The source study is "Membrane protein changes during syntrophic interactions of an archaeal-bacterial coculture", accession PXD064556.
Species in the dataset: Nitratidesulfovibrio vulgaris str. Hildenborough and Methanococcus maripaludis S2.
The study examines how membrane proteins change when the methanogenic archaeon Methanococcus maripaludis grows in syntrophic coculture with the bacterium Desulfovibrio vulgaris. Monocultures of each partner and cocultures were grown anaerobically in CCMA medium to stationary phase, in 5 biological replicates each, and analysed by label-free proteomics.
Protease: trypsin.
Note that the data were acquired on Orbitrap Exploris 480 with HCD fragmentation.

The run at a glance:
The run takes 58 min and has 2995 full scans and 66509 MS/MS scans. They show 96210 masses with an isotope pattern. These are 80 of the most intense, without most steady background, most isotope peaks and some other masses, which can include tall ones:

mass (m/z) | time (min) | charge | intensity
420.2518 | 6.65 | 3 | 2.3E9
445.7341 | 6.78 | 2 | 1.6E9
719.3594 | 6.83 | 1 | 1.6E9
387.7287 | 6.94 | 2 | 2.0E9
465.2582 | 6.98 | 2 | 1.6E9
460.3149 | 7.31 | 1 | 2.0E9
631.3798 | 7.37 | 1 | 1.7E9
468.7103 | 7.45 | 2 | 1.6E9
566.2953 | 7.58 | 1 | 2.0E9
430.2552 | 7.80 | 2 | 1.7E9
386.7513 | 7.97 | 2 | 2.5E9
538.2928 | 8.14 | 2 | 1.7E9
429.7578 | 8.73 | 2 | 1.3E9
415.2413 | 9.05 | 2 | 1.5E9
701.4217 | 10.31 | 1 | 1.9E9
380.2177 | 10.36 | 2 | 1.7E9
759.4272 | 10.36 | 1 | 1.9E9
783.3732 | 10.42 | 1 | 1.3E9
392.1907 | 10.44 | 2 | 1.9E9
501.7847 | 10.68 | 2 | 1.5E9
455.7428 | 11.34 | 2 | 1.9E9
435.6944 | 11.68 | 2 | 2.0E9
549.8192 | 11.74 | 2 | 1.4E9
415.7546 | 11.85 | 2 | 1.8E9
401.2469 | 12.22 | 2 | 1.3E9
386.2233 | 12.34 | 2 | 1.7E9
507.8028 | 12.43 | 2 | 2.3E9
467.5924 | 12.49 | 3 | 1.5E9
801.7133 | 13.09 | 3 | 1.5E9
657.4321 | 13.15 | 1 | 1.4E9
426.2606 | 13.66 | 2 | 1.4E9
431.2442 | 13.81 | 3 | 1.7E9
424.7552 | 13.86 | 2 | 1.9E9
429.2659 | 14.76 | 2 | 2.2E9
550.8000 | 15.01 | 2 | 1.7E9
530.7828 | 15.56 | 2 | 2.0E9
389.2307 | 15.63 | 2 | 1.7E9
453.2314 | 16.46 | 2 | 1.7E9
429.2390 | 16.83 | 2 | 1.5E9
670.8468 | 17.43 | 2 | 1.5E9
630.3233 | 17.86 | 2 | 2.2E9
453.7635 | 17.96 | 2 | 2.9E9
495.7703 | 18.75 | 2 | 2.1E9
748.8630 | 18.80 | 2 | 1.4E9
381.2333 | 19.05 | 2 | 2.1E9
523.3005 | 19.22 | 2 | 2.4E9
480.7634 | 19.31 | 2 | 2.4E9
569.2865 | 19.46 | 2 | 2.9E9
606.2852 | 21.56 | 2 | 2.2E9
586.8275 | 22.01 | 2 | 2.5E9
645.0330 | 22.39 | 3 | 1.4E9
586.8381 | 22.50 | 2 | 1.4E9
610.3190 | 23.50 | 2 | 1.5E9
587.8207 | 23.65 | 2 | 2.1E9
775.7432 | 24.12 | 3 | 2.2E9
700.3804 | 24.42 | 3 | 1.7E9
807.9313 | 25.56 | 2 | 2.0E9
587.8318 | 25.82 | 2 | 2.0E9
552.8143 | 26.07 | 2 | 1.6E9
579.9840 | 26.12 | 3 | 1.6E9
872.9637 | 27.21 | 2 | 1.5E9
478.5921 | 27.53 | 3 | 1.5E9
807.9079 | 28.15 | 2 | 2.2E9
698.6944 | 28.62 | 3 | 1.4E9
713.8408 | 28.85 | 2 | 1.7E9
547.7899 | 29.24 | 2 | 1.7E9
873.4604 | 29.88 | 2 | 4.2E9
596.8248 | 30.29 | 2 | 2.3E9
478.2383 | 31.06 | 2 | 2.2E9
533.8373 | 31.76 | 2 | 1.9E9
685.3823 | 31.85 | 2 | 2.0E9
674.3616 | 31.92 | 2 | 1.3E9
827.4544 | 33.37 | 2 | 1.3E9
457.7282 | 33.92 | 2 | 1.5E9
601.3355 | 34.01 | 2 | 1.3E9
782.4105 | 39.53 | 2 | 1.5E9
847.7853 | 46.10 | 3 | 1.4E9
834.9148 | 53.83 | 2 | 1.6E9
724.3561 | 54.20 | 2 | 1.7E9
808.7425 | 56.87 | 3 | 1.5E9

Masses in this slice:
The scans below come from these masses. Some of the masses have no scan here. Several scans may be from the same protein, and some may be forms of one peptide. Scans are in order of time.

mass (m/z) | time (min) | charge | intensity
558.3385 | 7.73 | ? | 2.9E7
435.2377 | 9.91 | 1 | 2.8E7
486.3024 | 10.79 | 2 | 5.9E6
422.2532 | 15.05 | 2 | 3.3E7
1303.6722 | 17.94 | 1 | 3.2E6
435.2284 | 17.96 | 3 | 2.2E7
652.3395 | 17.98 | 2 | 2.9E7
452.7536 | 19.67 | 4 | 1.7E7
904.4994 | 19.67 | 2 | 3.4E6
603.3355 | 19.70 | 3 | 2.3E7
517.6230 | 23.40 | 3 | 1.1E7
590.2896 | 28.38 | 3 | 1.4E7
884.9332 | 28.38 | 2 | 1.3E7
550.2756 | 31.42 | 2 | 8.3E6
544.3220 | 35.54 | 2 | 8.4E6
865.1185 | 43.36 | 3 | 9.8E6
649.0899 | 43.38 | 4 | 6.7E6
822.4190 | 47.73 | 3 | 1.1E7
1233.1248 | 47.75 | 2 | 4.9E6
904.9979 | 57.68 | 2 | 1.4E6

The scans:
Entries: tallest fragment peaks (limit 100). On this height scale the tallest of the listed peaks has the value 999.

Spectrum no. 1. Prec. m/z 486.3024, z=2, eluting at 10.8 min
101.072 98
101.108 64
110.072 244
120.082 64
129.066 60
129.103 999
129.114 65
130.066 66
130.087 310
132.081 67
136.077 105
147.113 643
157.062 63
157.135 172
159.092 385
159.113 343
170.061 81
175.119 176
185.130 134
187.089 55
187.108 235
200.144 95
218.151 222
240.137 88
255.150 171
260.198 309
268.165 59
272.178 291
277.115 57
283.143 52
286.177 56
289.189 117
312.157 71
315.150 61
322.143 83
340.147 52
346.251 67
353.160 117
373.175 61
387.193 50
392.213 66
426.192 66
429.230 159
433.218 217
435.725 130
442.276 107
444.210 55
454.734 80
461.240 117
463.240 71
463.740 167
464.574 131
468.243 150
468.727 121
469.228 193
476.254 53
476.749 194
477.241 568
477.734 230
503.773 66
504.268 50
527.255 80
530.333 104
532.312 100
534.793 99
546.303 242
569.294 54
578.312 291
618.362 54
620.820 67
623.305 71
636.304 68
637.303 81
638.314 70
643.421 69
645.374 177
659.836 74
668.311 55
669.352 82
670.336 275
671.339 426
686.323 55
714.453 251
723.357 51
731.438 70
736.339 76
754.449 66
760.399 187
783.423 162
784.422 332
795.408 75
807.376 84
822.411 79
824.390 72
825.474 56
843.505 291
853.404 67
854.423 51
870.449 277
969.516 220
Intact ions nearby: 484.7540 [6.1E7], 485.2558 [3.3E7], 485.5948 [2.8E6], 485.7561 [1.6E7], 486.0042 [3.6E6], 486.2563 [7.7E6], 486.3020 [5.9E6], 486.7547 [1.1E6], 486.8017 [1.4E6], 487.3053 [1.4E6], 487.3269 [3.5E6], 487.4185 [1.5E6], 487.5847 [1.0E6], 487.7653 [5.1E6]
Explained peaks: 147.113 y1 +K; 218.151 y2 +A; 289.189 y3 +A; 530.333 y5 +LQ; 643.421 y6 +L; 714.453 y7 +A; 843.505 y8 +E; 754.449 b7; 129.103 y1-H2O; 130.087 y1-NH3; 240.137 b2-H2O; 312.157 b3-NH3; 101.108 a1; 101.072 Q immonium
Interpretation: KEALLQAAK
Reliability: 0.99
From: Transcriptional regulator, TetR family (DVU_1690, Q72BE6, Nitratidesulfovibrio vulgaris)

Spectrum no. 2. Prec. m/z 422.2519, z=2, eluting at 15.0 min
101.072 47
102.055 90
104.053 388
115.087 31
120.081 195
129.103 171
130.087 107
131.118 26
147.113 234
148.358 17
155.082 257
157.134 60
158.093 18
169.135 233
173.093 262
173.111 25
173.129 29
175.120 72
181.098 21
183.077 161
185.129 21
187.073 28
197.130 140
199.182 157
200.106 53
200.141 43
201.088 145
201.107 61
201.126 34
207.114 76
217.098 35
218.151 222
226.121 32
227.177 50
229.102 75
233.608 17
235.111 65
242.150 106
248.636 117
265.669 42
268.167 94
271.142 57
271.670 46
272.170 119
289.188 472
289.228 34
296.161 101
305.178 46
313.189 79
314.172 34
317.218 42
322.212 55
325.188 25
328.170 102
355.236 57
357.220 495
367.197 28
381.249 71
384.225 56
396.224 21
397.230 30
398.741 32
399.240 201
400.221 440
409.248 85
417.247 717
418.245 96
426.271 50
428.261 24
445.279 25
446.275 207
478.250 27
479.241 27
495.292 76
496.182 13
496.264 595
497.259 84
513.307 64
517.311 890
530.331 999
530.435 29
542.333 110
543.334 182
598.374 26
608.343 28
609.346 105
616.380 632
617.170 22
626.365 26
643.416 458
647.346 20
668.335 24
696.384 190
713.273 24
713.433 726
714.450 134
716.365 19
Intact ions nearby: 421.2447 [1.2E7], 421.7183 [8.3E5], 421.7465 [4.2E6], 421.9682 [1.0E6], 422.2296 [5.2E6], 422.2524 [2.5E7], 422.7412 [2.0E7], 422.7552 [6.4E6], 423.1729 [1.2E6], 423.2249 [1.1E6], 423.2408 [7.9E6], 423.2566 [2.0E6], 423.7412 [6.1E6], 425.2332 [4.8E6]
Relative to scan 1, this peptide measures about 128.10 Da lighter. The peaks in common include scan 1's y1, y2, y3, y5, y6 and y7.
Explained peaks: 147.113 y1 +K; 218.151 y2 +A; 289.188 y3 +A; 417.247 y4 +Q; 530.331 y5 +L; 265.669 y5²⁺; 643.416 y6 +L; 322.212 y6²⁺; 714.450 y7 +A; 201.088 b2 +EA; 314.172 b3 +L; 129.103 y1-H2O; 130.087 y1-NH3; 200.141 y2-H2O; 201.126 y2-NH3; 399.240 y4-H2O; 400.221 y4-NH3; 513.307 y5-NH3; 183.077 b2-H2O; 296.161 b3-H2O; 409.248 b4-H2O; 608.343 b6-H2O; 102.055 a1; 173.093 a2; 271.142 int. QAA; 313.189 int. LQA; 355.236 int. LLQ; 384.225 int. LQAA; 426.271 int. ALLQ; 101.072 Q immonium
Interpretation: EALLQAAK
Reliability: 0.99
From: Transcriptional regulator, TetR family (DVU_1690, Q72BE6, Nitratidesulfovibrio vulgaris)

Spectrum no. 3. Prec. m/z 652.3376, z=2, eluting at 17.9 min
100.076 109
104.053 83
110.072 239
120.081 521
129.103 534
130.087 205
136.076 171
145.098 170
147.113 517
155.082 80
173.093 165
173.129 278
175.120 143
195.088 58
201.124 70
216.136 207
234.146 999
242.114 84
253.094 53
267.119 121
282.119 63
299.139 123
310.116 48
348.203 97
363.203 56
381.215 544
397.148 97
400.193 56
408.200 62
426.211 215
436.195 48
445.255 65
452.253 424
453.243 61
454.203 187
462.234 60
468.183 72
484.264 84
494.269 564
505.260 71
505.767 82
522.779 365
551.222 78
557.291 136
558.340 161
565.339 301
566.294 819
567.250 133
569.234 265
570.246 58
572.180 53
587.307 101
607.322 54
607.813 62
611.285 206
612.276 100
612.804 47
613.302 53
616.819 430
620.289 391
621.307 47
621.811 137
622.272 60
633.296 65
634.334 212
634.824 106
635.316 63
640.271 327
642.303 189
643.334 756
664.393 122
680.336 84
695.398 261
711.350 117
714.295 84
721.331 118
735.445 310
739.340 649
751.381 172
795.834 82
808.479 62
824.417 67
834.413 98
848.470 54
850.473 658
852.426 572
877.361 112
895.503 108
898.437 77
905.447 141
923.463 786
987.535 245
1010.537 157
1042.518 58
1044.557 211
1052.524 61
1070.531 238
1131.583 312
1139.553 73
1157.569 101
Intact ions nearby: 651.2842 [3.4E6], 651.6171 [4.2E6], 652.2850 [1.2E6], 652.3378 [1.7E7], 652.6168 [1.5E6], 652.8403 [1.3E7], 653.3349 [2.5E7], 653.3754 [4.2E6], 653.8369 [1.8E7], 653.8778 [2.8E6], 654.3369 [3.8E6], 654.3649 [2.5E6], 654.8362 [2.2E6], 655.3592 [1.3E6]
Explained peaks: 147.113 y1 +K; 234.146 y2 +S; 381.215 y3 +F; 452.253 y4 +A; 565.339 y5 +L; 735.445 y7 +AV; 850.473 y8 +D; 987.535 y9 +H; 494.269 y9²⁺; 1044.557 y10 +G; 522.779 y10²⁺; 1131.583 y11 +S; 566.294 y11²⁺; 616.819 y12²⁺ +T; 173.093 b2 +AT; 454.203 b5 +SGH; 569.234 b6 +D; 640.271 b7 +A; 739.340 b8 +V; 852.426 b9 +L; 923.463 b10 +A; 462.234 b10²⁺; 1070.531 b11 +F; 1157.569 b12 +S; 129.103 y1-H2O; 130.087 y1-NH3; 216.136 y2-H2O; 363.203 y3-H2O; 557.291 y11-H2O²⁺; 607.813 y12-H2O²⁺; 155.082 b2-H2O; 242.114 b3-H2O; 299.139 b4-H2O; 436.195 b5-H2O; 551.222 b6-H2O; 721.331 b8-H2O; 834.413 b9-H2O; 905.447 b10-H2O; 1052.524 b11-H2O; 1139.553 b12-H2O; 145.098 a2; 426.211 a5; 612.276 a7; 711.350 a8; 643.334 p-H2O²⁺; 195.088 int. GH; 253.094 int. HD; 282.119 int. SGH; 310.116 int. GHD; 397.148 int. SGHD; 110.072 H immonium; 120.081 F immonium
Interpretation: ATSGHDAVLAFSK
Reliability: 0.99
From: Transcriptional regulator, TetR family (DVU_1690, Q72BE6, Nitratidesulfovibrio vulgaris)

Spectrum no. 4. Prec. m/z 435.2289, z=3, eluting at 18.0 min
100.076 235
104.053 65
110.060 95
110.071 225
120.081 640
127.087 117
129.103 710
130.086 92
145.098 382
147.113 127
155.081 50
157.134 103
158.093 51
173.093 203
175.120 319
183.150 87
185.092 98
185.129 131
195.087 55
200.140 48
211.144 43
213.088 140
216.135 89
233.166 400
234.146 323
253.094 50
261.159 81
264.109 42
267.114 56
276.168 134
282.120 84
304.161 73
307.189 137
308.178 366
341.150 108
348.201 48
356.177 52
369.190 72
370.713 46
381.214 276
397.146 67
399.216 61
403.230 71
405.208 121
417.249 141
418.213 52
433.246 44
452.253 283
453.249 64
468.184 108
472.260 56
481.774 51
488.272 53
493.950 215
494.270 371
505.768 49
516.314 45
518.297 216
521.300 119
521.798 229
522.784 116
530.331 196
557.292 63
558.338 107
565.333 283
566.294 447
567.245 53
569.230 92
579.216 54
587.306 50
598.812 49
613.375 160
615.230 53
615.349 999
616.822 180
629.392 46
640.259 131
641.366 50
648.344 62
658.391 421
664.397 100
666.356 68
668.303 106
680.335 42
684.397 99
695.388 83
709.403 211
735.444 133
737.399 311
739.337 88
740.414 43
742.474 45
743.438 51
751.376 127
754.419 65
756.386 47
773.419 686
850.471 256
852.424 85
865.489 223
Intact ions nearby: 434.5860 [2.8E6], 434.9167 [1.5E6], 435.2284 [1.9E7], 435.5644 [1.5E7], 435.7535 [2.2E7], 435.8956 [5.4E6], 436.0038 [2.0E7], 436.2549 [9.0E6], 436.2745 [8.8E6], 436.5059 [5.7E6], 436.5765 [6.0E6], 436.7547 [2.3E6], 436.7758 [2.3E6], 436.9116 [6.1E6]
Same neutral mass as scan 3, at another charge and at about the same time. Recurring here: that scan's y4, y5, y7, y8, y9²⁺, y10²⁺, y11²⁺ and y12²⁺.
Explained peaks: 147.113 y1 +K; 234.146 y2 +S; 381.214 y3 +F; 452.253 y4 +A; 565.333 y5 +L; 664.397 y6 +V; 735.444 y7 +A; 850.471 y8 +D; 494.270 y9²⁺ +H; 522.784 y10²⁺ +G; 566.294 y11²⁺ +S; 616.822 y12²⁺ +T; 173.093 b2 +AT; 569.230 b6; 739.337 b8 +AV; 852.424 b9 +L; 129.103 y1-H2O; 130.086 y1-NH3; 216.135 y2-H2O; 557.292 y11-H2O²⁺; 155.081 b2-H2O; 145.098 a2; 264.109 int. SGH-H2O; 282.120 int. SGH; 397.146 int. SGHD; 110.071 H immonium; 120.081 F immonium
Interpretation: ATSGHDAVLAFSK
Reliability: 0.99
From: Transcriptional regulator, TetR family (DVU_1690, Q72BE6, Nitratidesulfovibrio vulgaris)

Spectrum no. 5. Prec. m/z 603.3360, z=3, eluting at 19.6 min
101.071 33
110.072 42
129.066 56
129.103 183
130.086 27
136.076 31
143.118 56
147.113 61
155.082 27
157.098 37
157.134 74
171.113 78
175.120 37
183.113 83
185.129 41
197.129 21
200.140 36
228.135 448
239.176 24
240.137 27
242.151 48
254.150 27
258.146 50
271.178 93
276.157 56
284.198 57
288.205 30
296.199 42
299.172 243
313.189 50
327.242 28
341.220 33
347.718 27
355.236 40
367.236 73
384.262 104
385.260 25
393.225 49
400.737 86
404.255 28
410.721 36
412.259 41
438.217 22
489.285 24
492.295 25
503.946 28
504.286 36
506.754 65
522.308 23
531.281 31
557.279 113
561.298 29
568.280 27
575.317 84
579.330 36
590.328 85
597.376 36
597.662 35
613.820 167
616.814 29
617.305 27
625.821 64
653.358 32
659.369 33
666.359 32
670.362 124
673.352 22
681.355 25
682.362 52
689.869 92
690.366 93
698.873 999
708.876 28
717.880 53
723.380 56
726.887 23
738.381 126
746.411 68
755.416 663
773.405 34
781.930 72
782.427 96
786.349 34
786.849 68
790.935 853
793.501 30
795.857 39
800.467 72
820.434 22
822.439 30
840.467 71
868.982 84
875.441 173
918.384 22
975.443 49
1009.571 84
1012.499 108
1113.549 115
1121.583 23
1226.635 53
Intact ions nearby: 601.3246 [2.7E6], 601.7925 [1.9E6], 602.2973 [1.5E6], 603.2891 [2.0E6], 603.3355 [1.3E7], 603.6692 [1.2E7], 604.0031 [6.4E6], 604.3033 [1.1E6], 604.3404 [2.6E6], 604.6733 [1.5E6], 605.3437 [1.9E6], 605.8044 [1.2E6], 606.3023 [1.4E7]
Explained peaks: 147.113 y1 +K; 276.157 y2 +E; 404.255 y3 +K; 575.317 y5 +GN; 738.381 y6 +Y; 875.441 y7 +H; 1012.499 y8 +H; 506.754 y8²⁺; 1113.549 y9 +T; 557.279 y9²⁺; 1226.635 y10 +L; 613.820 y10²⁺; 670.362 y11²⁺ +L; 698.873 y12²⁺ +G; 755.416 y13²⁺ +L; 790.935 y14²⁺ +A; 840.467 y15²⁺ +V; 868.982 y16²⁺ +G; 129.066 b2 +AG; 228.135 b3 +V; 299.172 b4 +A; 412.259 b5 +L; 129.103 y1-H2O; 130.086 y1-NH3; 258.146 y2-H2O; 689.869 y12-H2O²⁺; 690.366 y12-NH3²⁺; 746.411 y13-H2O²⁺; 781.930 y14-H2O²⁺; 782.427 y14-NH3²⁺; 822.439 b16-H2O²⁺; 101.071 a2; 200.140 a3; 271.178 a4; 384.262 a5; 597.662 p-NH3³⁺; 143.118 int. VA-CO; 157.098 int. GV; 157.134 int. AL-CO; 171.113 int. VA; 185.129 int. AL; 242.151 int. ALG; 284.198 int. VAL; 341.220 int. GVAL; 355.236 int. ALGL; 110.072 H immonium; 136.076 Y immonium
Interpretation: AGVALGLLTHHYGNKEK
Reliability: 0.99
From: Transcriptional regulator, TetR family (DVU_1690, Q72BE6, Nitratidesulfovibrio vulgaris)
Another precursor seems to contribute: QNKDEPGYRPMSADPGSSVAFR (4+), giving 175.120 y1; 393.225 y3; 492.295 y4; 579.330 y5; 666.359 y6; 723.380 y7; 820.434 y8

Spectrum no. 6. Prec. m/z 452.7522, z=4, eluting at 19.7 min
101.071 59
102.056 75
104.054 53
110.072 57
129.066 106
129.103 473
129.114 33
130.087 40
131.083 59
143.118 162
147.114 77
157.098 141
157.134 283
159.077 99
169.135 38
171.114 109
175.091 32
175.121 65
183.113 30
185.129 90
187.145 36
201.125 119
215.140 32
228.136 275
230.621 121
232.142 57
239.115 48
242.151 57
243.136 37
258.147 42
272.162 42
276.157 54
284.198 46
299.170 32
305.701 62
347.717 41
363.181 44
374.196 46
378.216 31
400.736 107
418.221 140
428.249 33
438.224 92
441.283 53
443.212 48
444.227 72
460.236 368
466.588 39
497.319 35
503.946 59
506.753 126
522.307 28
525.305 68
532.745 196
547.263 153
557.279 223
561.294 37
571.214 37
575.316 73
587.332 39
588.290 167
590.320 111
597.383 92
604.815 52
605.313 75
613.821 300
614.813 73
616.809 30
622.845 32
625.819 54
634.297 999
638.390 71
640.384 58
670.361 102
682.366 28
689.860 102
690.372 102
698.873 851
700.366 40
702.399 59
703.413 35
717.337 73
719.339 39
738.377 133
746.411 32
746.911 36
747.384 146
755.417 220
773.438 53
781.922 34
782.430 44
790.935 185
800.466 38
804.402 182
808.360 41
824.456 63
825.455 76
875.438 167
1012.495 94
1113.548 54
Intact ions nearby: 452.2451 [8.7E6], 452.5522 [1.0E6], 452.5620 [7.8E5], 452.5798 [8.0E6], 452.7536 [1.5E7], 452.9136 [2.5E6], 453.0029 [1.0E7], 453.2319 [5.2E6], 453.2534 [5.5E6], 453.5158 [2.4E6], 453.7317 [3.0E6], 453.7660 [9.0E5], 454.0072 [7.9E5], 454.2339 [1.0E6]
The same neutral mass as scan 5, in a different charge state and at about the same time. Shared peaks include that scan's y8²⁺, y9, y9²⁺, y10²⁺, y11²⁺, y12²⁺, y13²⁺ and y14²⁺.
Explained peaks: 147.114 y1 +K; 276.157 y2 +E; 575.316 y5 +GNK; 738.377 y6 +Y; 875.438 y7 +H; 438.224 y7²⁺; 1012.495 y8 +H; 506.753 y8²⁺; 1113.548 y9 +T; 557.279 y9²⁺; 613.821 y10²⁺ +L; 670.361 y11²⁺ +L; 698.873 y12²⁺ +G; 755.417 y13²⁺ +L; 503.946 y13³⁺; 790.935 y14²⁺ +A; 129.066 b2 +AG; 228.136 b3 +V; 299.170 b4 +A; 129.103 y1-H2O; 130.087 y1-NH3; 258.147 y2-H2O; 604.815 y10-H2O²⁺; 746.411 y13-H2O²⁺; 781.922 y14-H2O²⁺; 101.071 a2; 242.151 int. ALG; 284.198 int. VAL; 102.056 E immonium; 110.072 H immonium; 605.313 y10-H2O²⁺ isotope; 746.911 y13-H2O²⁺ isotope; 782.430 y14-H2O²⁺ isotope
Interpretation: AGVALGLLTHHYGNKEK
Reliability: 0.99
From: Transcriptional regulator, TetR family (DVU_1690, Q72BE6, Nitratidesulfovibrio vulgaris)
Another precursor seems to contribute: LKADPLEGAPMGR (3+), giving 175.121 y1; 232.142 y2; 363.181 y3; 428.249 b4; 460.236 y4; 525.305 b5; 588.290 y6; 638.390 b6; 717.337 y7; 824.456 b8

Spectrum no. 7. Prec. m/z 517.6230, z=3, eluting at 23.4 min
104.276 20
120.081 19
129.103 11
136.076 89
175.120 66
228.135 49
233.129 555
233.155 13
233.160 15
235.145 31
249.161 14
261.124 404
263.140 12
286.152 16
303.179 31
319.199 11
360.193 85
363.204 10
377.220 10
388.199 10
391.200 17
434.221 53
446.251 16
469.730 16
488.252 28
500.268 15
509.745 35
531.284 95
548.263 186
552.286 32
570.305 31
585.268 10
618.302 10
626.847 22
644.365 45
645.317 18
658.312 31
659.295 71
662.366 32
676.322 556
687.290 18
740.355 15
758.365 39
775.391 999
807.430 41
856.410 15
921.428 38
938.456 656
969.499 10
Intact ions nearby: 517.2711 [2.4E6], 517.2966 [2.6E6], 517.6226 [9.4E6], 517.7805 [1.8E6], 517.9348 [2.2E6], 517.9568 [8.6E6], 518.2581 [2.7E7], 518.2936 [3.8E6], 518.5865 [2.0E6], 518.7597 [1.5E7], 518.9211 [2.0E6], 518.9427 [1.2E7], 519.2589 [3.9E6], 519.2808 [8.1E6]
Compared with scan 6, this peptide measures about 257.13 Da lighter. The peaks in common include scan 6's b3. Shifted by that mass, divided by the ion's charge: scan 6's y7 to 618.302 (y5 here), y9 to 856.410 (y7 here), y12²⁺ to 570.305 (y10²⁺ here), y13²⁺ to 626.847 (y11²⁺ here), y14²⁺ to 662.366 (y12²⁺ here).
Explained peaks: 618.302 y5; 856.410 y7 +TH; 969.499 y8 +L; 570.305 y10²⁺ +GL; 626.847 y11²⁺ +L; 662.366 y12²⁺ +A; 228.135 b3 +AGV; 129.103 y1-H2O; 136.076 Y immonium
Interpretation: AGVALGLLTHHYGNK
Reliability: 0.90
From: Transcriptional regulator, TetR family (DVU_1690, Q72BE6, Nitratidesulfovibrio vulgaris)

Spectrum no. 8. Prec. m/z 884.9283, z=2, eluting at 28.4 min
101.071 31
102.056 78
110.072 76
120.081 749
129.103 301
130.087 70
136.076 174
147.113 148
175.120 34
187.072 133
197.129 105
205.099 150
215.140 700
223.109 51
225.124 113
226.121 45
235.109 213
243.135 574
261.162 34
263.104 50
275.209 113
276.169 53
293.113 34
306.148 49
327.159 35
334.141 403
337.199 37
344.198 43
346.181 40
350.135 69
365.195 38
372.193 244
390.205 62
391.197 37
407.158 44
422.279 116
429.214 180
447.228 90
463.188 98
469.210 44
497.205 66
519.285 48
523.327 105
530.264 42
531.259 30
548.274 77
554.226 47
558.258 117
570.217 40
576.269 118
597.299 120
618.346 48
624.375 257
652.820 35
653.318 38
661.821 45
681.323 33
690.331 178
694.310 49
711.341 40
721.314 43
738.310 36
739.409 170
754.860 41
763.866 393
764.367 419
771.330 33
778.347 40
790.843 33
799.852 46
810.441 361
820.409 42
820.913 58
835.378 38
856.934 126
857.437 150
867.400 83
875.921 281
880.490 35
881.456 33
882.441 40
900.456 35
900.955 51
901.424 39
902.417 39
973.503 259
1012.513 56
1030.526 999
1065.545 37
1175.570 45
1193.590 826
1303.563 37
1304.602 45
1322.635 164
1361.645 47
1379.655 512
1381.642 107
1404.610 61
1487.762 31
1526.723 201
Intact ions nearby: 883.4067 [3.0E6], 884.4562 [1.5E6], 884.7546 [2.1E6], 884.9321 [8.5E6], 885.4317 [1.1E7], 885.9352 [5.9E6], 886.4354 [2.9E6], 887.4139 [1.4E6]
Explained peaks: 147.113 y1 +K; 275.209 y2 +K; 422.279 y3 +F; 523.327 y4 +T; 624.375 y5 +T; 739.409 y6 +D; 810.441 y7 +A; 973.503 y8 +Y; 1030.526 y9 +G; 1193.590 y10 +Y; 597.299 y10²⁺; 1322.635 y11 +E; 661.821 y11²⁺; 1379.655 y12 +G; 690.331 y12²⁺; 1526.723 y13 +F; 763.866 y13²⁺; 820.409 y14²⁺ +L; 243.135 b2 +EL; 390.205 b3 +F; 447.228 b4 +G; 576.269 b5 +E; 129.103 y1-H2O; 130.087 y1-NH3; 1012.513 y9-H2O; 1175.570 y10-H2O; 652.820 y11-H2O²⁺; 1361.645 y12-H2O; 681.323 y12-H2O²⁺; 754.860 y13-H2O²⁺; 225.124 b2-H2O; 372.193 b3-H2O; 429.214 b4-H2O; 558.258 b5-H2O; 778.347 b7-H2O; 102.056 a1; 215.140 a2; 548.274 a5; 875.921 p-H2O²⁺; 187.072 int. GE; 205.099 int. FG; 235.109 int. YA; 261.162 int. LF; 293.113 int. EY; 334.141 int. FGE; 350.135 int. GEY; 407.158 int. GEYG; 497.205 int. FGEY; 120.081 F immonium; 136.076 Y immonium; 653.318 y11-H2O²⁺ isotope; 764.367 y13²⁺ isotope; 820.913 y14²⁺ isotope
Interpretation: ELFGEYGYADTTFKK
Reliability: 0.99
From: Transcriptional regulator, TetR family (DVU_1690, Q72BE6, Nitratidesulfovibrio vulgaris)

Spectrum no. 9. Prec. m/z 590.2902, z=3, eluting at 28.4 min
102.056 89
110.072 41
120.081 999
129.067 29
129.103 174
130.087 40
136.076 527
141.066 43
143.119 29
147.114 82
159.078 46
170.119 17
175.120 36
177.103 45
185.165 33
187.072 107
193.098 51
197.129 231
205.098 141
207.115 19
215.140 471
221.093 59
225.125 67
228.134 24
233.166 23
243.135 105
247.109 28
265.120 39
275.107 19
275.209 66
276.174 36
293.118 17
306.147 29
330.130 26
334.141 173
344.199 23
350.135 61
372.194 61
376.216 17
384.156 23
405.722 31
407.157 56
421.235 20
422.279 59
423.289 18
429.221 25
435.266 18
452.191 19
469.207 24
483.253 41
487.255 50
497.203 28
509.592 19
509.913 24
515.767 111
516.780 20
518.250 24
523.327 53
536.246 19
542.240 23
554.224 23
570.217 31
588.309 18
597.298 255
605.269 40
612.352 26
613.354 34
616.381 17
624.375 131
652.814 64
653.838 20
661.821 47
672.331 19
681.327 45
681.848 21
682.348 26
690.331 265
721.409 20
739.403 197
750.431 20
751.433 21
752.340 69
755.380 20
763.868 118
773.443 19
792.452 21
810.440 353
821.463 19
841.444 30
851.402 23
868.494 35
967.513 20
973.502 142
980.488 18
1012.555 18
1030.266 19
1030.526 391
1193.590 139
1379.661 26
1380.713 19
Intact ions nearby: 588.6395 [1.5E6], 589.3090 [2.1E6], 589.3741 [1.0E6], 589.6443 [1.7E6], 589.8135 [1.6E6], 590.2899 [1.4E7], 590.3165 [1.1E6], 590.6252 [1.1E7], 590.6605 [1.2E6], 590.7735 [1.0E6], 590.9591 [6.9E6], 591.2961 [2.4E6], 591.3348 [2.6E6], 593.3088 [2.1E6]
The same neutral mass as scan 8, at another charge and at about the same time. The peaks in common include that scan's y8, y9, y10, y10²⁺, y11²⁺, y12, y12²⁺ and y13²⁺.
Explained peaks: 147.114 y1 +K; 275.209 y2 +K; 422.279 y3 +F; 523.327 y4 +T; 624.375 y5 +T; 739.403 y6 +D; 810.440 y7 +A; 405.722 y7²⁺; 973.502 y8 +Y; 487.255 y8²⁺; 1030.526 y9 +G; 515.767 y9²⁺; 1193.590 y10 +Y; 597.298 y10²⁺; 661.821 y11²⁺ +E; 1379.661 y12 +G; 690.331 y12²⁺; 763.868 y13²⁺ +F; 243.135 b2 +EL; 129.103 y1-H2O; 130.087 y1-NH3; 652.814 y11-H2O²⁺; 681.327 y12-H2O²⁺; 225.125 b2-H2O; 372.194 b3-H2O; 102.056 a1; 215.140 a2; 159.078 int. GE-CO; 177.103 int. FG-CO; 187.072 int. GE; 193.098 int. YG-CO; 205.098 int. FG; 221.093 int. YG; 276.174 int. FK; 334.141 int. FGE; 350.135 int. GEY; 384.156 int. YGY; 407.157 int. GEYG; 497.203 int. FGEY; 120.081 F immonium; 136.076 Y immonium
Interpretation: ELFGEYGYADTTFKK
Reliability: 0.99
From: Transcriptional regulator, TetR family (DVU_1690, Q72BE6, Nitratidesulfovibrio vulgaris)

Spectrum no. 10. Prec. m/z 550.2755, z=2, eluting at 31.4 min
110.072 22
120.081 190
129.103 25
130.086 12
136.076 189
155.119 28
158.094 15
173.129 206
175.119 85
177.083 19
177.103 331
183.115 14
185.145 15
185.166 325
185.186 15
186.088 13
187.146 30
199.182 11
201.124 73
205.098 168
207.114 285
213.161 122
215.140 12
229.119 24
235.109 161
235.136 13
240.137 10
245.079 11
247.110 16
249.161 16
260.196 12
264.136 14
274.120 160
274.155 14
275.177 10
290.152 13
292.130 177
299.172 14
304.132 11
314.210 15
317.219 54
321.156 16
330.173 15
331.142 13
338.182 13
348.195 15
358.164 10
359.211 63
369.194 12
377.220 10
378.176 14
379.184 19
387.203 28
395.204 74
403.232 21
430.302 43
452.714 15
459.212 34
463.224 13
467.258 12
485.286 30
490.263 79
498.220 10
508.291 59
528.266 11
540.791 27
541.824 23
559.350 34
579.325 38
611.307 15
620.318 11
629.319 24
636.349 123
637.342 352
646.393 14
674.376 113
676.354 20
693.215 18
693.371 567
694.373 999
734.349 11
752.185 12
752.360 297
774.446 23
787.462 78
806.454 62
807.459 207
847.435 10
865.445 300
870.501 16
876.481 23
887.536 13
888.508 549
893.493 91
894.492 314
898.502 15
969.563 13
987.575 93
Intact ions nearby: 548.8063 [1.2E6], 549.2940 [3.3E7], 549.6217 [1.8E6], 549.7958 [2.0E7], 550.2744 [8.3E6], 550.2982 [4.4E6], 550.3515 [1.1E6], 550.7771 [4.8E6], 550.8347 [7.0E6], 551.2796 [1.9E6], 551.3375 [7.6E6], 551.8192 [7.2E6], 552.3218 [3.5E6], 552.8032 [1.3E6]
Explained peaks: 175.119 y1 +R; 403.232 y3 +ID; 490.263 y4 +S; 637.342 y5 +F; 752.360 y6 +D; 865.445 y7 +L; 235.109 b2 +AY; 348.195 b3 +L; 463.224 b4 +D; 158.094 y1-NH3; 734.349 y6-H2O; 847.435 y7-H2O; 207.114 a2; 120.081 F immonium; 136.076 Y immonium
Interpretation: AYLDFSIDR
Reliability: 0.99
From: Transcriptional regulator, TetR family (DVU_1690, Q72BE6, Nitratidesulfovibrio vulgaris)
Another precursor seems to contribute: GFSIGGALGYR (2+), giving 205.098 b2; 292.130 b3; 338.182 y2; 395.204 y3; 508.291 y4; 579.325 y5; 636.349 y6; 693.371 y7; 806.454 y8; 893.493 y9

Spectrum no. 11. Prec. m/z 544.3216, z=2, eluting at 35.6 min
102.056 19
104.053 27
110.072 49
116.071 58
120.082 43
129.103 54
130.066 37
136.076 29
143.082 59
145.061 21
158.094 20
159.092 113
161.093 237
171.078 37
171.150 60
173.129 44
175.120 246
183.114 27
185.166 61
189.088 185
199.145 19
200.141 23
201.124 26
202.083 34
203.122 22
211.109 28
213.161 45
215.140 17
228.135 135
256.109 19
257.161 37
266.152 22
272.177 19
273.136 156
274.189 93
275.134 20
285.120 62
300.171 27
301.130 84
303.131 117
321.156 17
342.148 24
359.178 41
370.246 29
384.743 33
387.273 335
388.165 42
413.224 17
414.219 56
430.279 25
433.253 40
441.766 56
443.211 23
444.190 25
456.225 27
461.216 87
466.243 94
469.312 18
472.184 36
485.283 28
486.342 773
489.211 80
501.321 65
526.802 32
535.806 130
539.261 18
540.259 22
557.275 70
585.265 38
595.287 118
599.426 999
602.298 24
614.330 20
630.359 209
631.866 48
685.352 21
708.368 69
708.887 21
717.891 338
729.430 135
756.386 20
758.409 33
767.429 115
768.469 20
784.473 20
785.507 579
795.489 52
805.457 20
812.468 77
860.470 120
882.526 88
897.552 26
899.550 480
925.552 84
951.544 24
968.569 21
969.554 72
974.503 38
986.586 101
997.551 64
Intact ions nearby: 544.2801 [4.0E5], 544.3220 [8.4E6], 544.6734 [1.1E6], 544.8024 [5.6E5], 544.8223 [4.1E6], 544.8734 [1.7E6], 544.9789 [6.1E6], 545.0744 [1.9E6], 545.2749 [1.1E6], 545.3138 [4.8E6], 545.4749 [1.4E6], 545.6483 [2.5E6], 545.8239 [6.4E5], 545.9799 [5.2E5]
Explained peaks: 175.120 y1 +R; 274.189 y2 +V; 387.273 y3 +L; 486.342 y4 +V; 599.426 y5 +L; 785.507 y6 +W; 899.550 y7 +N; 986.586 y8 +S; 189.088 b2 +TS; 303.131 b3 +N; 489.211 b4 +W; 602.298 b5 +L; 158.094 y1-NH3; 257.161 y2-NH3; 370.246 y3-NH3; 469.312 y4-NH3; 384.743 y6-NH3²⁺; 882.526 y7-NH3; 441.766 y7-NH3²⁺; 968.569 y8-H2O; 969.554 y8-NH3; 485.283 y8-NH3²⁺; 171.078 b2-H2O; 285.120 b3-H2O; 472.184 b4-NH3; 585.265 b5-NH3; 161.093 a2; 275.134 a3; 461.216 a4; 535.806 p-NH3²⁺; 185.166 int. LV-CO; 202.083 int. SN; 213.161 int. LV; 272.177 int. WL-CO; 273.136 int. NW-CO; 300.171 int. WL; 301.130 int. NW; 388.165 int. SNW; 414.219 int. NWL; 159.092 W immonium
Interpretation: TSNWLVLVR
Reliability: 0.99
From: Transcriptional regulator, TetR family (DVU_1690, Q72BE6, Nitratidesulfovibrio vulgaris)
Another precursor seems to contribute: VVGDRLTALLEGAYR (3+), giving 199.145 b2; 466.243 y4; 595.287 y5; 708.368 y6; 812.468 b8; 925.552 b9

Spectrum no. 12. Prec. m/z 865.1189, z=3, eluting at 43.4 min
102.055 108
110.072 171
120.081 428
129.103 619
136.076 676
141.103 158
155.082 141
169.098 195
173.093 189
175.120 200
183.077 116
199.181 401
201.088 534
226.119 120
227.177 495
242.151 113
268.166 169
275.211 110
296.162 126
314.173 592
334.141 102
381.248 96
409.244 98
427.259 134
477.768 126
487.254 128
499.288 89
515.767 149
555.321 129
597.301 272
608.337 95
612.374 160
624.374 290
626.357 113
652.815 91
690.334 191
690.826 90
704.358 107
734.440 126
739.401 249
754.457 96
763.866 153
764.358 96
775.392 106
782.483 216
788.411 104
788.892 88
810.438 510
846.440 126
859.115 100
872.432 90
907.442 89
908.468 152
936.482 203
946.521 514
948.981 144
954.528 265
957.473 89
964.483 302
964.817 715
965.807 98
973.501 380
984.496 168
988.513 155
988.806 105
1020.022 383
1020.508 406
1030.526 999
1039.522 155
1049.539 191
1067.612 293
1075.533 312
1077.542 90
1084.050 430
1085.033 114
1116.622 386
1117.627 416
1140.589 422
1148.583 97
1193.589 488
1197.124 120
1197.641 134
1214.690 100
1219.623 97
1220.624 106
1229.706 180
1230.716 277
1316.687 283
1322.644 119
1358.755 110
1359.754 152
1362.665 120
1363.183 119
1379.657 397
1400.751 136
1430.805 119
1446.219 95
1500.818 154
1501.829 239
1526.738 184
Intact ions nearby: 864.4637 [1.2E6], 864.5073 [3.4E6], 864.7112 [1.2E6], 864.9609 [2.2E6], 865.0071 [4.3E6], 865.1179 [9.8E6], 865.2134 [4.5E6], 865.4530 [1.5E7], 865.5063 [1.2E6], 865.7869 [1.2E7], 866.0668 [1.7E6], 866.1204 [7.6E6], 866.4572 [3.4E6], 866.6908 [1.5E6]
Relative to scan 9, this peptide measures about 824.49 Da heavier. The peaks in common include scan 9's y8²⁺, y9, y9²⁺, y10, y10²⁺, y12, y12²⁺ and y13²⁺. Shifted by that mass: scan 9's b2 to 1067.612 (b10 here).
Explained peaks: 275.211 y2 +KK; 624.374 y5 +TTF; 739.401 y6 +D; 810.438 y7 +A; 973.501 y8 +Y; 487.254 y8²⁺; 1030.526 y9 +G; 515.767 y9²⁺; 1193.589 y10 +Y; 597.301 y10²⁺; 1322.644 y11 +E; 1379.657 y12 +G; 690.334 y12²⁺; 1526.738 y13 +F; 763.866 y13²⁺; 948.981 y16²⁺ +KEL; 984.496 y17²⁺ +A; 1020.022 y18²⁺ +A; 1084.050 y19²⁺ +Q; 1140.589 y20²⁺ +L; 1197.124 y21²⁺ +L; 201.088 b2 +EA; 314.173 b3 +L; 427.259 b4 +L; 555.321 b5 +Q; 626.357 b6 +A; 954.528 b9 +AKE; 477.768 b9²⁺; 1067.612 b10 +L; 1214.690 b11 +F; 1400.751 b13 +GE; 129.103 y1-H2O; 652.815 y11-H2O²⁺; 1075.533 y19-NH3²⁺; 183.077 b2-H2O; 296.162 b3-H2O; 409.244 b4-H2O; 608.337 b6-H2O; 1197.641 b11-NH3; 1077.542 b20-H2O²⁺; 102.055 a1; 173.093 a2; 859.115 p-H2O³⁺; 199.181 int. LL-CO; 227.177 int. LL; 242.151 int. LQ; 334.141 int. FGE; 120.081 F immonium; 136.076 Y immonium
Interpretation: EALLQAAKELFGEYGYADTTFKK
Reliability: 0.99
From: Transcriptional regulator, TetR family (DVU_1690, Q72BE6, Nitratidesulfovibrio vulgaris)
Another precursor seems to contribute: KVAAELGLPDFIIWR (2+), giving 175.120 y1; 499.288 b5; 612.374 b6; 734.440 y5; 782.483 b8; 946.521 y7; 1116.622 y9; 1229.706 y10; 1358.755 y11

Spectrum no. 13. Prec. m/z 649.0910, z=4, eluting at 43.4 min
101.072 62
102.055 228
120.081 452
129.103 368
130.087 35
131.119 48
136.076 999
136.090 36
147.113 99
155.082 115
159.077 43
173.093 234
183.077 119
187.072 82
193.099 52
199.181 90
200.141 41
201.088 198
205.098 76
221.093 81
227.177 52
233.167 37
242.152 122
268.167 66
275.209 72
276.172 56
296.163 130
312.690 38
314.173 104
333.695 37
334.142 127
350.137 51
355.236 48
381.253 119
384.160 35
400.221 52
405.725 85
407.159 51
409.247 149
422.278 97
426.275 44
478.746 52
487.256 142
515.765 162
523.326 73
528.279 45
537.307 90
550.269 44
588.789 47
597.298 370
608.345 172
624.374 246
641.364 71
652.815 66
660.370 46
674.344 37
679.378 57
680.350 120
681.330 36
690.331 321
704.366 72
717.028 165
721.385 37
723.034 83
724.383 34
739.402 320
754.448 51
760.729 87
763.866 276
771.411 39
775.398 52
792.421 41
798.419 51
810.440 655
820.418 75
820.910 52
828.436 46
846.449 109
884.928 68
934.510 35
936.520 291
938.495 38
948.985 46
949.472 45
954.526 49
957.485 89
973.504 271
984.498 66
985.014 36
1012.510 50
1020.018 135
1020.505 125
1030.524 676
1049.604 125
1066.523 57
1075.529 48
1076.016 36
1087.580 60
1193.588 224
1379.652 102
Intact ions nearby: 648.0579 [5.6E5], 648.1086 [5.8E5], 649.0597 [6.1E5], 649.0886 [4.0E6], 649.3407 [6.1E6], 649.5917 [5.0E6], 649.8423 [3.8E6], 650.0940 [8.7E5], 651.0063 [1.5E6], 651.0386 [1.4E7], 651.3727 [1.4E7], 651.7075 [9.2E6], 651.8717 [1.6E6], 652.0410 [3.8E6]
Same neutral mass as scan 12, at another charge and at about the same time. Recurring here: scan 12's y10, y10²⁺, y12, y12²⁺, y13²⁺, y16²⁺, y17²⁺ and y18²⁺.
Explained peaks: 147.113 y1 +K; 275.209 y2 +K; 422.278 y3 +F; 523.326 y4 +T; 624.374 y5 +T; 312.690 y5²⁺; 739.402 y6 +D; 810.440 y7 +A; 405.725 y7²⁺; 973.504 y8 +Y; 487.256 y8²⁺; 1030.524 y9 +G; 515.765 y9²⁺; 1193.588 y10 +Y; 597.298 y10²⁺; 1379.652 y12 +GE; 690.331 y12²⁺; 763.866 y13²⁺ +F; 884.928 y15²⁺ +EL; 948.985 y16²⁺ +K; 984.498 y17²⁺ +A; 1020.018 y18²⁺ +A; 680.350 y18³⁺; 723.034 y19³⁺ +Q; 760.729 y20³⁺ +L; 798.419 y21³⁺ +L; 201.088 b2 +EA; 314.173 b3 +L; 954.526 b9; 129.103 y1-H2O; 130.087 y1-NH3; 721.385 y6-H2O; 792.421 y7-H2O; 478.746 y8-NH3²⁺; 1012.510 y9-H2O; 588.789 y10-NH3²⁺; 652.815 y11-H2O²⁺; 681.330 y12-H2O²⁺; 1075.529 y19-NH3²⁺; 183.077 b2-H2O; 296.163 b3-H2O; 409.247 b4-H2O; 537.307 b5-H2O; 608.345 b6-H2O; 679.378 b7-H2O; 936.520 b9-H2O; 1049.604 b10-H2O; 102.055 a1; 173.093 a2; 159.077 int. GE-CO; 187.072 int. GE; 193.099 int. YG-CO; 199.181 int. LL-CO; 200.141 int. AK; 205.098 int. FG; 221.093 int. YG; 227.177 int. LL; 242.152 int. LQ; 276.172 int. FK; 334.142 int. FGE; 350.137 int. GEY; 355.236 int. LLQ; 384.160 int. YGY; 400.221 int. AAKE; 407.159 int. GEYG; 426.275 int. ALLQ; 101.072 Q immonium; 120.081 F immonium; 136.076 Y immonium
Interpretation: EALLQAAKELFGEYGYADTTFKK
Reliability: 0.99
From: Transcriptional regulator, TetR family (DVU_1690, Q72BE6, Nitratidesulfovibrio vulgaris)

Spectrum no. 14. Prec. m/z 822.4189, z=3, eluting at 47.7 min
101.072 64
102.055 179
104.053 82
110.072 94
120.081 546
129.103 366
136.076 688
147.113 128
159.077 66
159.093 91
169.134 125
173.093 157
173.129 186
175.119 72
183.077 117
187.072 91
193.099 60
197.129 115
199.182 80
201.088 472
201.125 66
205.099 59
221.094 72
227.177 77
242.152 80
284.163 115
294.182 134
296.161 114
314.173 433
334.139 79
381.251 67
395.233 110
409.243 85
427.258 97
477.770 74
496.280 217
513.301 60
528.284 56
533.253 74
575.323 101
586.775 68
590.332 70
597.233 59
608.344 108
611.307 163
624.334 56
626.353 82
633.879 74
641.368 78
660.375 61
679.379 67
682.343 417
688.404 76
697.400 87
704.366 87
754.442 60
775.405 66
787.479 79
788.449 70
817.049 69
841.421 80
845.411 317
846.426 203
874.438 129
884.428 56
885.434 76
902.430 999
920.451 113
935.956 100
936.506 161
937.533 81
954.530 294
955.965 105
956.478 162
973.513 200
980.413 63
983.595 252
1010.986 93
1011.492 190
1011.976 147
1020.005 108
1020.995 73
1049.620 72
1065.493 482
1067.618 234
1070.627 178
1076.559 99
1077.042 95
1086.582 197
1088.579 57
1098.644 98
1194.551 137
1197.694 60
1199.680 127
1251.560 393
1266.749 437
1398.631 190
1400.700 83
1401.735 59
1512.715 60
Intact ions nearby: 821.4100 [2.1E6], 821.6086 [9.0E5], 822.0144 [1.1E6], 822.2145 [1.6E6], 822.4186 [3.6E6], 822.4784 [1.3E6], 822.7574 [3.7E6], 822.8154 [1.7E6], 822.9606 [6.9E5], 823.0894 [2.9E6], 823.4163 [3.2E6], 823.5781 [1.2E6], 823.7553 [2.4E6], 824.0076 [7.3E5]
Compared with scan 12, this peptide measures about 128.10 Da lighter. The peaks in common include that scan's b2, b3, b4, b6, b9, b9²⁺ and b10. Moved by the same mass: that scan's y2 to 147.113 (y1 here), y5 to 496.280 (y4 here), y6 to 611.307 (y5 here), y7 to 682.343 (y6 here), y8 to 845.411 (y7 here).
Explained peaks: 147.113 y1 +K; 294.182 y2 +F; 395.233 y3 +T; 496.280 y4 +T; 611.307 y5 +D; 682.343 y6 +A; 845.411 y7 +Y; 902.430 y8 +G; 1065.493 y9 +Y; 533.253 y9²⁺; 1194.551 y10 +E; 1251.560 y11 +G; 1398.631 y12 +F; 920.451 y16²⁺; 955.965 y17²⁺ +A; 1020.005 y18²⁺ +Q; 201.088 b2 +EA; 314.173 b3 +L; 427.258 b4 +L; 626.353 b6 +QA; 697.400 b7 +A; 954.530 b9 +KE; 477.770 b9²⁺; 1067.618 b10 +L; 129.103 y1-H2O; 884.428 y8-H2O; 1010.986 y18-H2O²⁺; 1011.492 y18-NH3²⁺; 183.077 b2-H2O; 296.161 b3-H2O; 409.243 b4-H2O; 608.344 b6-H2O; 679.379 b7-H2O; 102.055 a1; 173.093 a2; 159.077 int. GE-CO; 187.072 int. GE; 193.099 int. YG-CO; 199.182 int. LL-CO; 205.099 int. FG; 221.094 int. YG; 227.177 int. LL; 242.152 int. LQ; 334.139 int. FGE; 101.072 Q immonium; 120.081 F immonium; 136.076 Y immonium
Interpretation: EALLQAAKELFGEYGYADTTFK
Reliability: 0.99
From: Transcriptional regulator, TetR family (DVU_1690, Q72BE6, Nitratidesulfovibrio vulgaris)
Another precursor seems to contribute: SLGKLDEMVLLPVSPVVLSAELR (3+), giving 175.119 y1; 201.125 b2; 688.404 y6; 874.438 b8; 973.513 b9; 983.595 y9; 1070.627 y10; 1199.680 b11; 1266.749 y12

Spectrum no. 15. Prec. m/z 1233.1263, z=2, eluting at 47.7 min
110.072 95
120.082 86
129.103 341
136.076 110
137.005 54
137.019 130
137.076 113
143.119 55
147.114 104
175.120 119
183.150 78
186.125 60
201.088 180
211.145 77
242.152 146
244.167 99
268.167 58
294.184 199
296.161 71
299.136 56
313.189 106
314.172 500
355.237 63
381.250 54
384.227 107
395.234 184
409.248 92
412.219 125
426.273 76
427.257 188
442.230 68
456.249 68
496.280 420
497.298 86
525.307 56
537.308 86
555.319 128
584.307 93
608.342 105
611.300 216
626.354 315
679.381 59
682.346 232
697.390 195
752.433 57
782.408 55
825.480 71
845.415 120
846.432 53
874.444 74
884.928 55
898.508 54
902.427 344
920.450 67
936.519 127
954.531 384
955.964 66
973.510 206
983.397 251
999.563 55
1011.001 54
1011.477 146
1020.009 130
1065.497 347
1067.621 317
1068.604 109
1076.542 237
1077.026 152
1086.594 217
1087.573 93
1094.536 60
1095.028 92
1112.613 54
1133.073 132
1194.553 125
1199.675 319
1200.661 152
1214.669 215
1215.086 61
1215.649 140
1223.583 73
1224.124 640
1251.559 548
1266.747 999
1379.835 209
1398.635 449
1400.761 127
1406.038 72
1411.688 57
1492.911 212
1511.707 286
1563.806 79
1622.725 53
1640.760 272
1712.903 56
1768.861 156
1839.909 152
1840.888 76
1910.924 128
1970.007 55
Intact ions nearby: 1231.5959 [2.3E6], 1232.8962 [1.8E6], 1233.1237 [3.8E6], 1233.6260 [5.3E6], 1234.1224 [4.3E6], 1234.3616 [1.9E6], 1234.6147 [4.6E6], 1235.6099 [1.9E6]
Same neutral mass as scan 14, at another charge and at about the same time. The peaks in common include that scan's y8, y9, y10, y11, y12, y16²⁺, y17²⁺ and y18²⁺.
Explained peaks: 147.114 y1 +K; 294.184 y2 +F; 395.234 y3 +T; 496.280 y4 +T; 611.300 y5 +D; 682.346 y6 +A; 845.415 y7 +Y; 902.427 y8 +G; 1065.497 y9 +Y; 1194.553 y10 +E; 1251.559 y11 +G; 1398.635 y12 +F; 1511.707 y13 +L; 1640.760 y14 +E; 1768.861 y15 +K; 884.928 y15²⁺; 1839.909 y16 +A; 920.450 y16²⁺; 1910.924 y17 +A; 955.964 y17²⁺; 1020.009 y18²⁺ +Q; 1076.542 y19²⁺ +L; 1133.073 y20²⁺ +L; 201.088 b2 +EA; 314.172 b3 +L; 427.257 b4 +L; 555.319 b5 +Q; 626.354 b6 +A; 697.390 b7 +A; 825.480 b8 +K; 954.531 b9 +E; 1067.621 b10 +L; 1214.669 b11 +F; 1400.761 b13 +GE; 1563.806 b14 +Y; 782.408 b14²⁺; 129.103 y1-H2O; 1622.725 y14-H2O; 1011.001 y18-H2O²⁺; 1011.477 y18-NH3²⁺; 296.161 b3-H2O; 409.248 b4-H2O; 537.308 b5-H2O; 608.342 b6-H2O; 679.381 b7-H2O; 936.519 b9-H2O; 1224.124 p-H2O²⁺; 242.152 int. LQ; 313.189 int. LQA; 355.237 int. LLQ; 384.227 int. LQAA; 426.273 int. ALLQ; 120.082 F immonium; 136.076 Y immonium
Interpretation: EALLQAAKELFGEYGYADTTFK
Reliability: 0.99
From: Transcriptional regulator, TetR family (DVU_1690, Q72BE6, Nitratidesulfovibrio vulgaris)

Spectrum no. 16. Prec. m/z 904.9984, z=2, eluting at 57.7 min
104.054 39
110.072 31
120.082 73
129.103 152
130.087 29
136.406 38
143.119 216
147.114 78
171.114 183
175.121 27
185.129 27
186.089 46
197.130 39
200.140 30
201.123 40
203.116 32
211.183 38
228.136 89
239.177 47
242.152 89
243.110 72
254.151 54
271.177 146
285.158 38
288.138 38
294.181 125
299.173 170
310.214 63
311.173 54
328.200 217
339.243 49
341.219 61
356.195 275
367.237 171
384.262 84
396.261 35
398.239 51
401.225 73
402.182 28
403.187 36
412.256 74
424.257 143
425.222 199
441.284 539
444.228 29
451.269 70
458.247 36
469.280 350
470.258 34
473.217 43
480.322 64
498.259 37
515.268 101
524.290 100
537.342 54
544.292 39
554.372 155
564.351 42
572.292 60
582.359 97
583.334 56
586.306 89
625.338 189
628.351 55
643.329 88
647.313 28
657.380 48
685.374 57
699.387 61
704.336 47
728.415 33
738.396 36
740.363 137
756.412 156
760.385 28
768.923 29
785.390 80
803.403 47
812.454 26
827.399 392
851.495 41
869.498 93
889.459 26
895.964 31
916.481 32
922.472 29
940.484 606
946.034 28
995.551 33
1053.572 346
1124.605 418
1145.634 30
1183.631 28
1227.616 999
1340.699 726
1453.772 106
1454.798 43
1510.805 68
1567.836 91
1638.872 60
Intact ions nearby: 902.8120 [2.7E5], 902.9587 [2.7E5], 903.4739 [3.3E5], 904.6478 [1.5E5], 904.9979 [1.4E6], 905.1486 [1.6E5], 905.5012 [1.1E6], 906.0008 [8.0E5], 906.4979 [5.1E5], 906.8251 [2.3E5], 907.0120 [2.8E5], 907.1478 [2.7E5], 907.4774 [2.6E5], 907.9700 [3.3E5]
Explained peaks: none made
Interpretation: unassigned

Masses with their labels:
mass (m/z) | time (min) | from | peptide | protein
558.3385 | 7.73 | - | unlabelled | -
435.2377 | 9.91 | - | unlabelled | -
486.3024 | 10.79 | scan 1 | KEALLQAAK | Transcriptional regulator, TetR family (Q72BE6)
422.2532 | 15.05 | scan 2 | EALLQAAK | Transcriptional regulator, TetR family (Q72BE6)
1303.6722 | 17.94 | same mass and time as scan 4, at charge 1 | ATSGHDAVLAFSK | Transcriptional regulator, TetR family (Q72BE6)
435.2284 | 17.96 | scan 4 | ATSGHDAVLAFSK | Transcriptional regulator, TetR family (Q72BE6)
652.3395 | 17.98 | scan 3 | ATSGHDAVLAFSK | Transcriptional regulator, TetR family (Q72BE6)
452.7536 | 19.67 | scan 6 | AGVALGLLTHHYGNKEK | Transcriptional regulator, TetR family (Q72BE6)
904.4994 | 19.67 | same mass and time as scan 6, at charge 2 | AGVALGLLTHHYGNKEK | Transcriptional regulator, TetR family (Q72BE6)
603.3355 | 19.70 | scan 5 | AGVALGLLTHHYGNKEK | Transcriptional regulator, TetR family (Q72BE6)
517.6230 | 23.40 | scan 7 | AGVALGLLTHHYGNK | Transcriptional regulator, TetR family (Q72BE6)
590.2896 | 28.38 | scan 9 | ELFGEYGYADTTFKK | Transcriptional regulator, TetR family (Q72BE6)
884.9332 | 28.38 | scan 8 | ELFGEYGYADTTFKK | Transcriptional regulator, TetR family (Q72BE6)
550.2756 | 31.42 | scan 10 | AYLDFSIDR | Transcriptional regulator, TetR family (Q72BE6)
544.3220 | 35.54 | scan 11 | TSNWLVLVR | Transcriptional regulator, TetR family (Q72BE6)
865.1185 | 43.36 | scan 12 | EALLQAAKELFGEYGYADTTFKK | Transcriptional regulator, TetR family (Q72BE6)
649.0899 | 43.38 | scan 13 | EALLQAAKELFGEYGYADTTFKK | Transcriptional regulator, TetR family (Q72BE6)
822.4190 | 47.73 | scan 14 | EALLQAAKELFGEYGYADTTFK | Transcriptional regulator, TetR family (Q72BE6)
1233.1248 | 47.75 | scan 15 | EALLQAAKELFGEYGYADTTFK | Transcriptional regulator, TetR family (Q72BE6)
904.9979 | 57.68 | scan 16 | unlabelled | -

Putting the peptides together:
- Scans 1, 2, 3, 4, 5, 6, 7, 8, 9, 10, 11, 12, 13, 14 and 15: 10 peptides of Transcriptional regulator, TetR family (DVU_1690, Q72BE6, Nitratidesulfovibrio vulgaris). These scans cover residues 4-27, 32-48 and 72-102 of its 189 residues.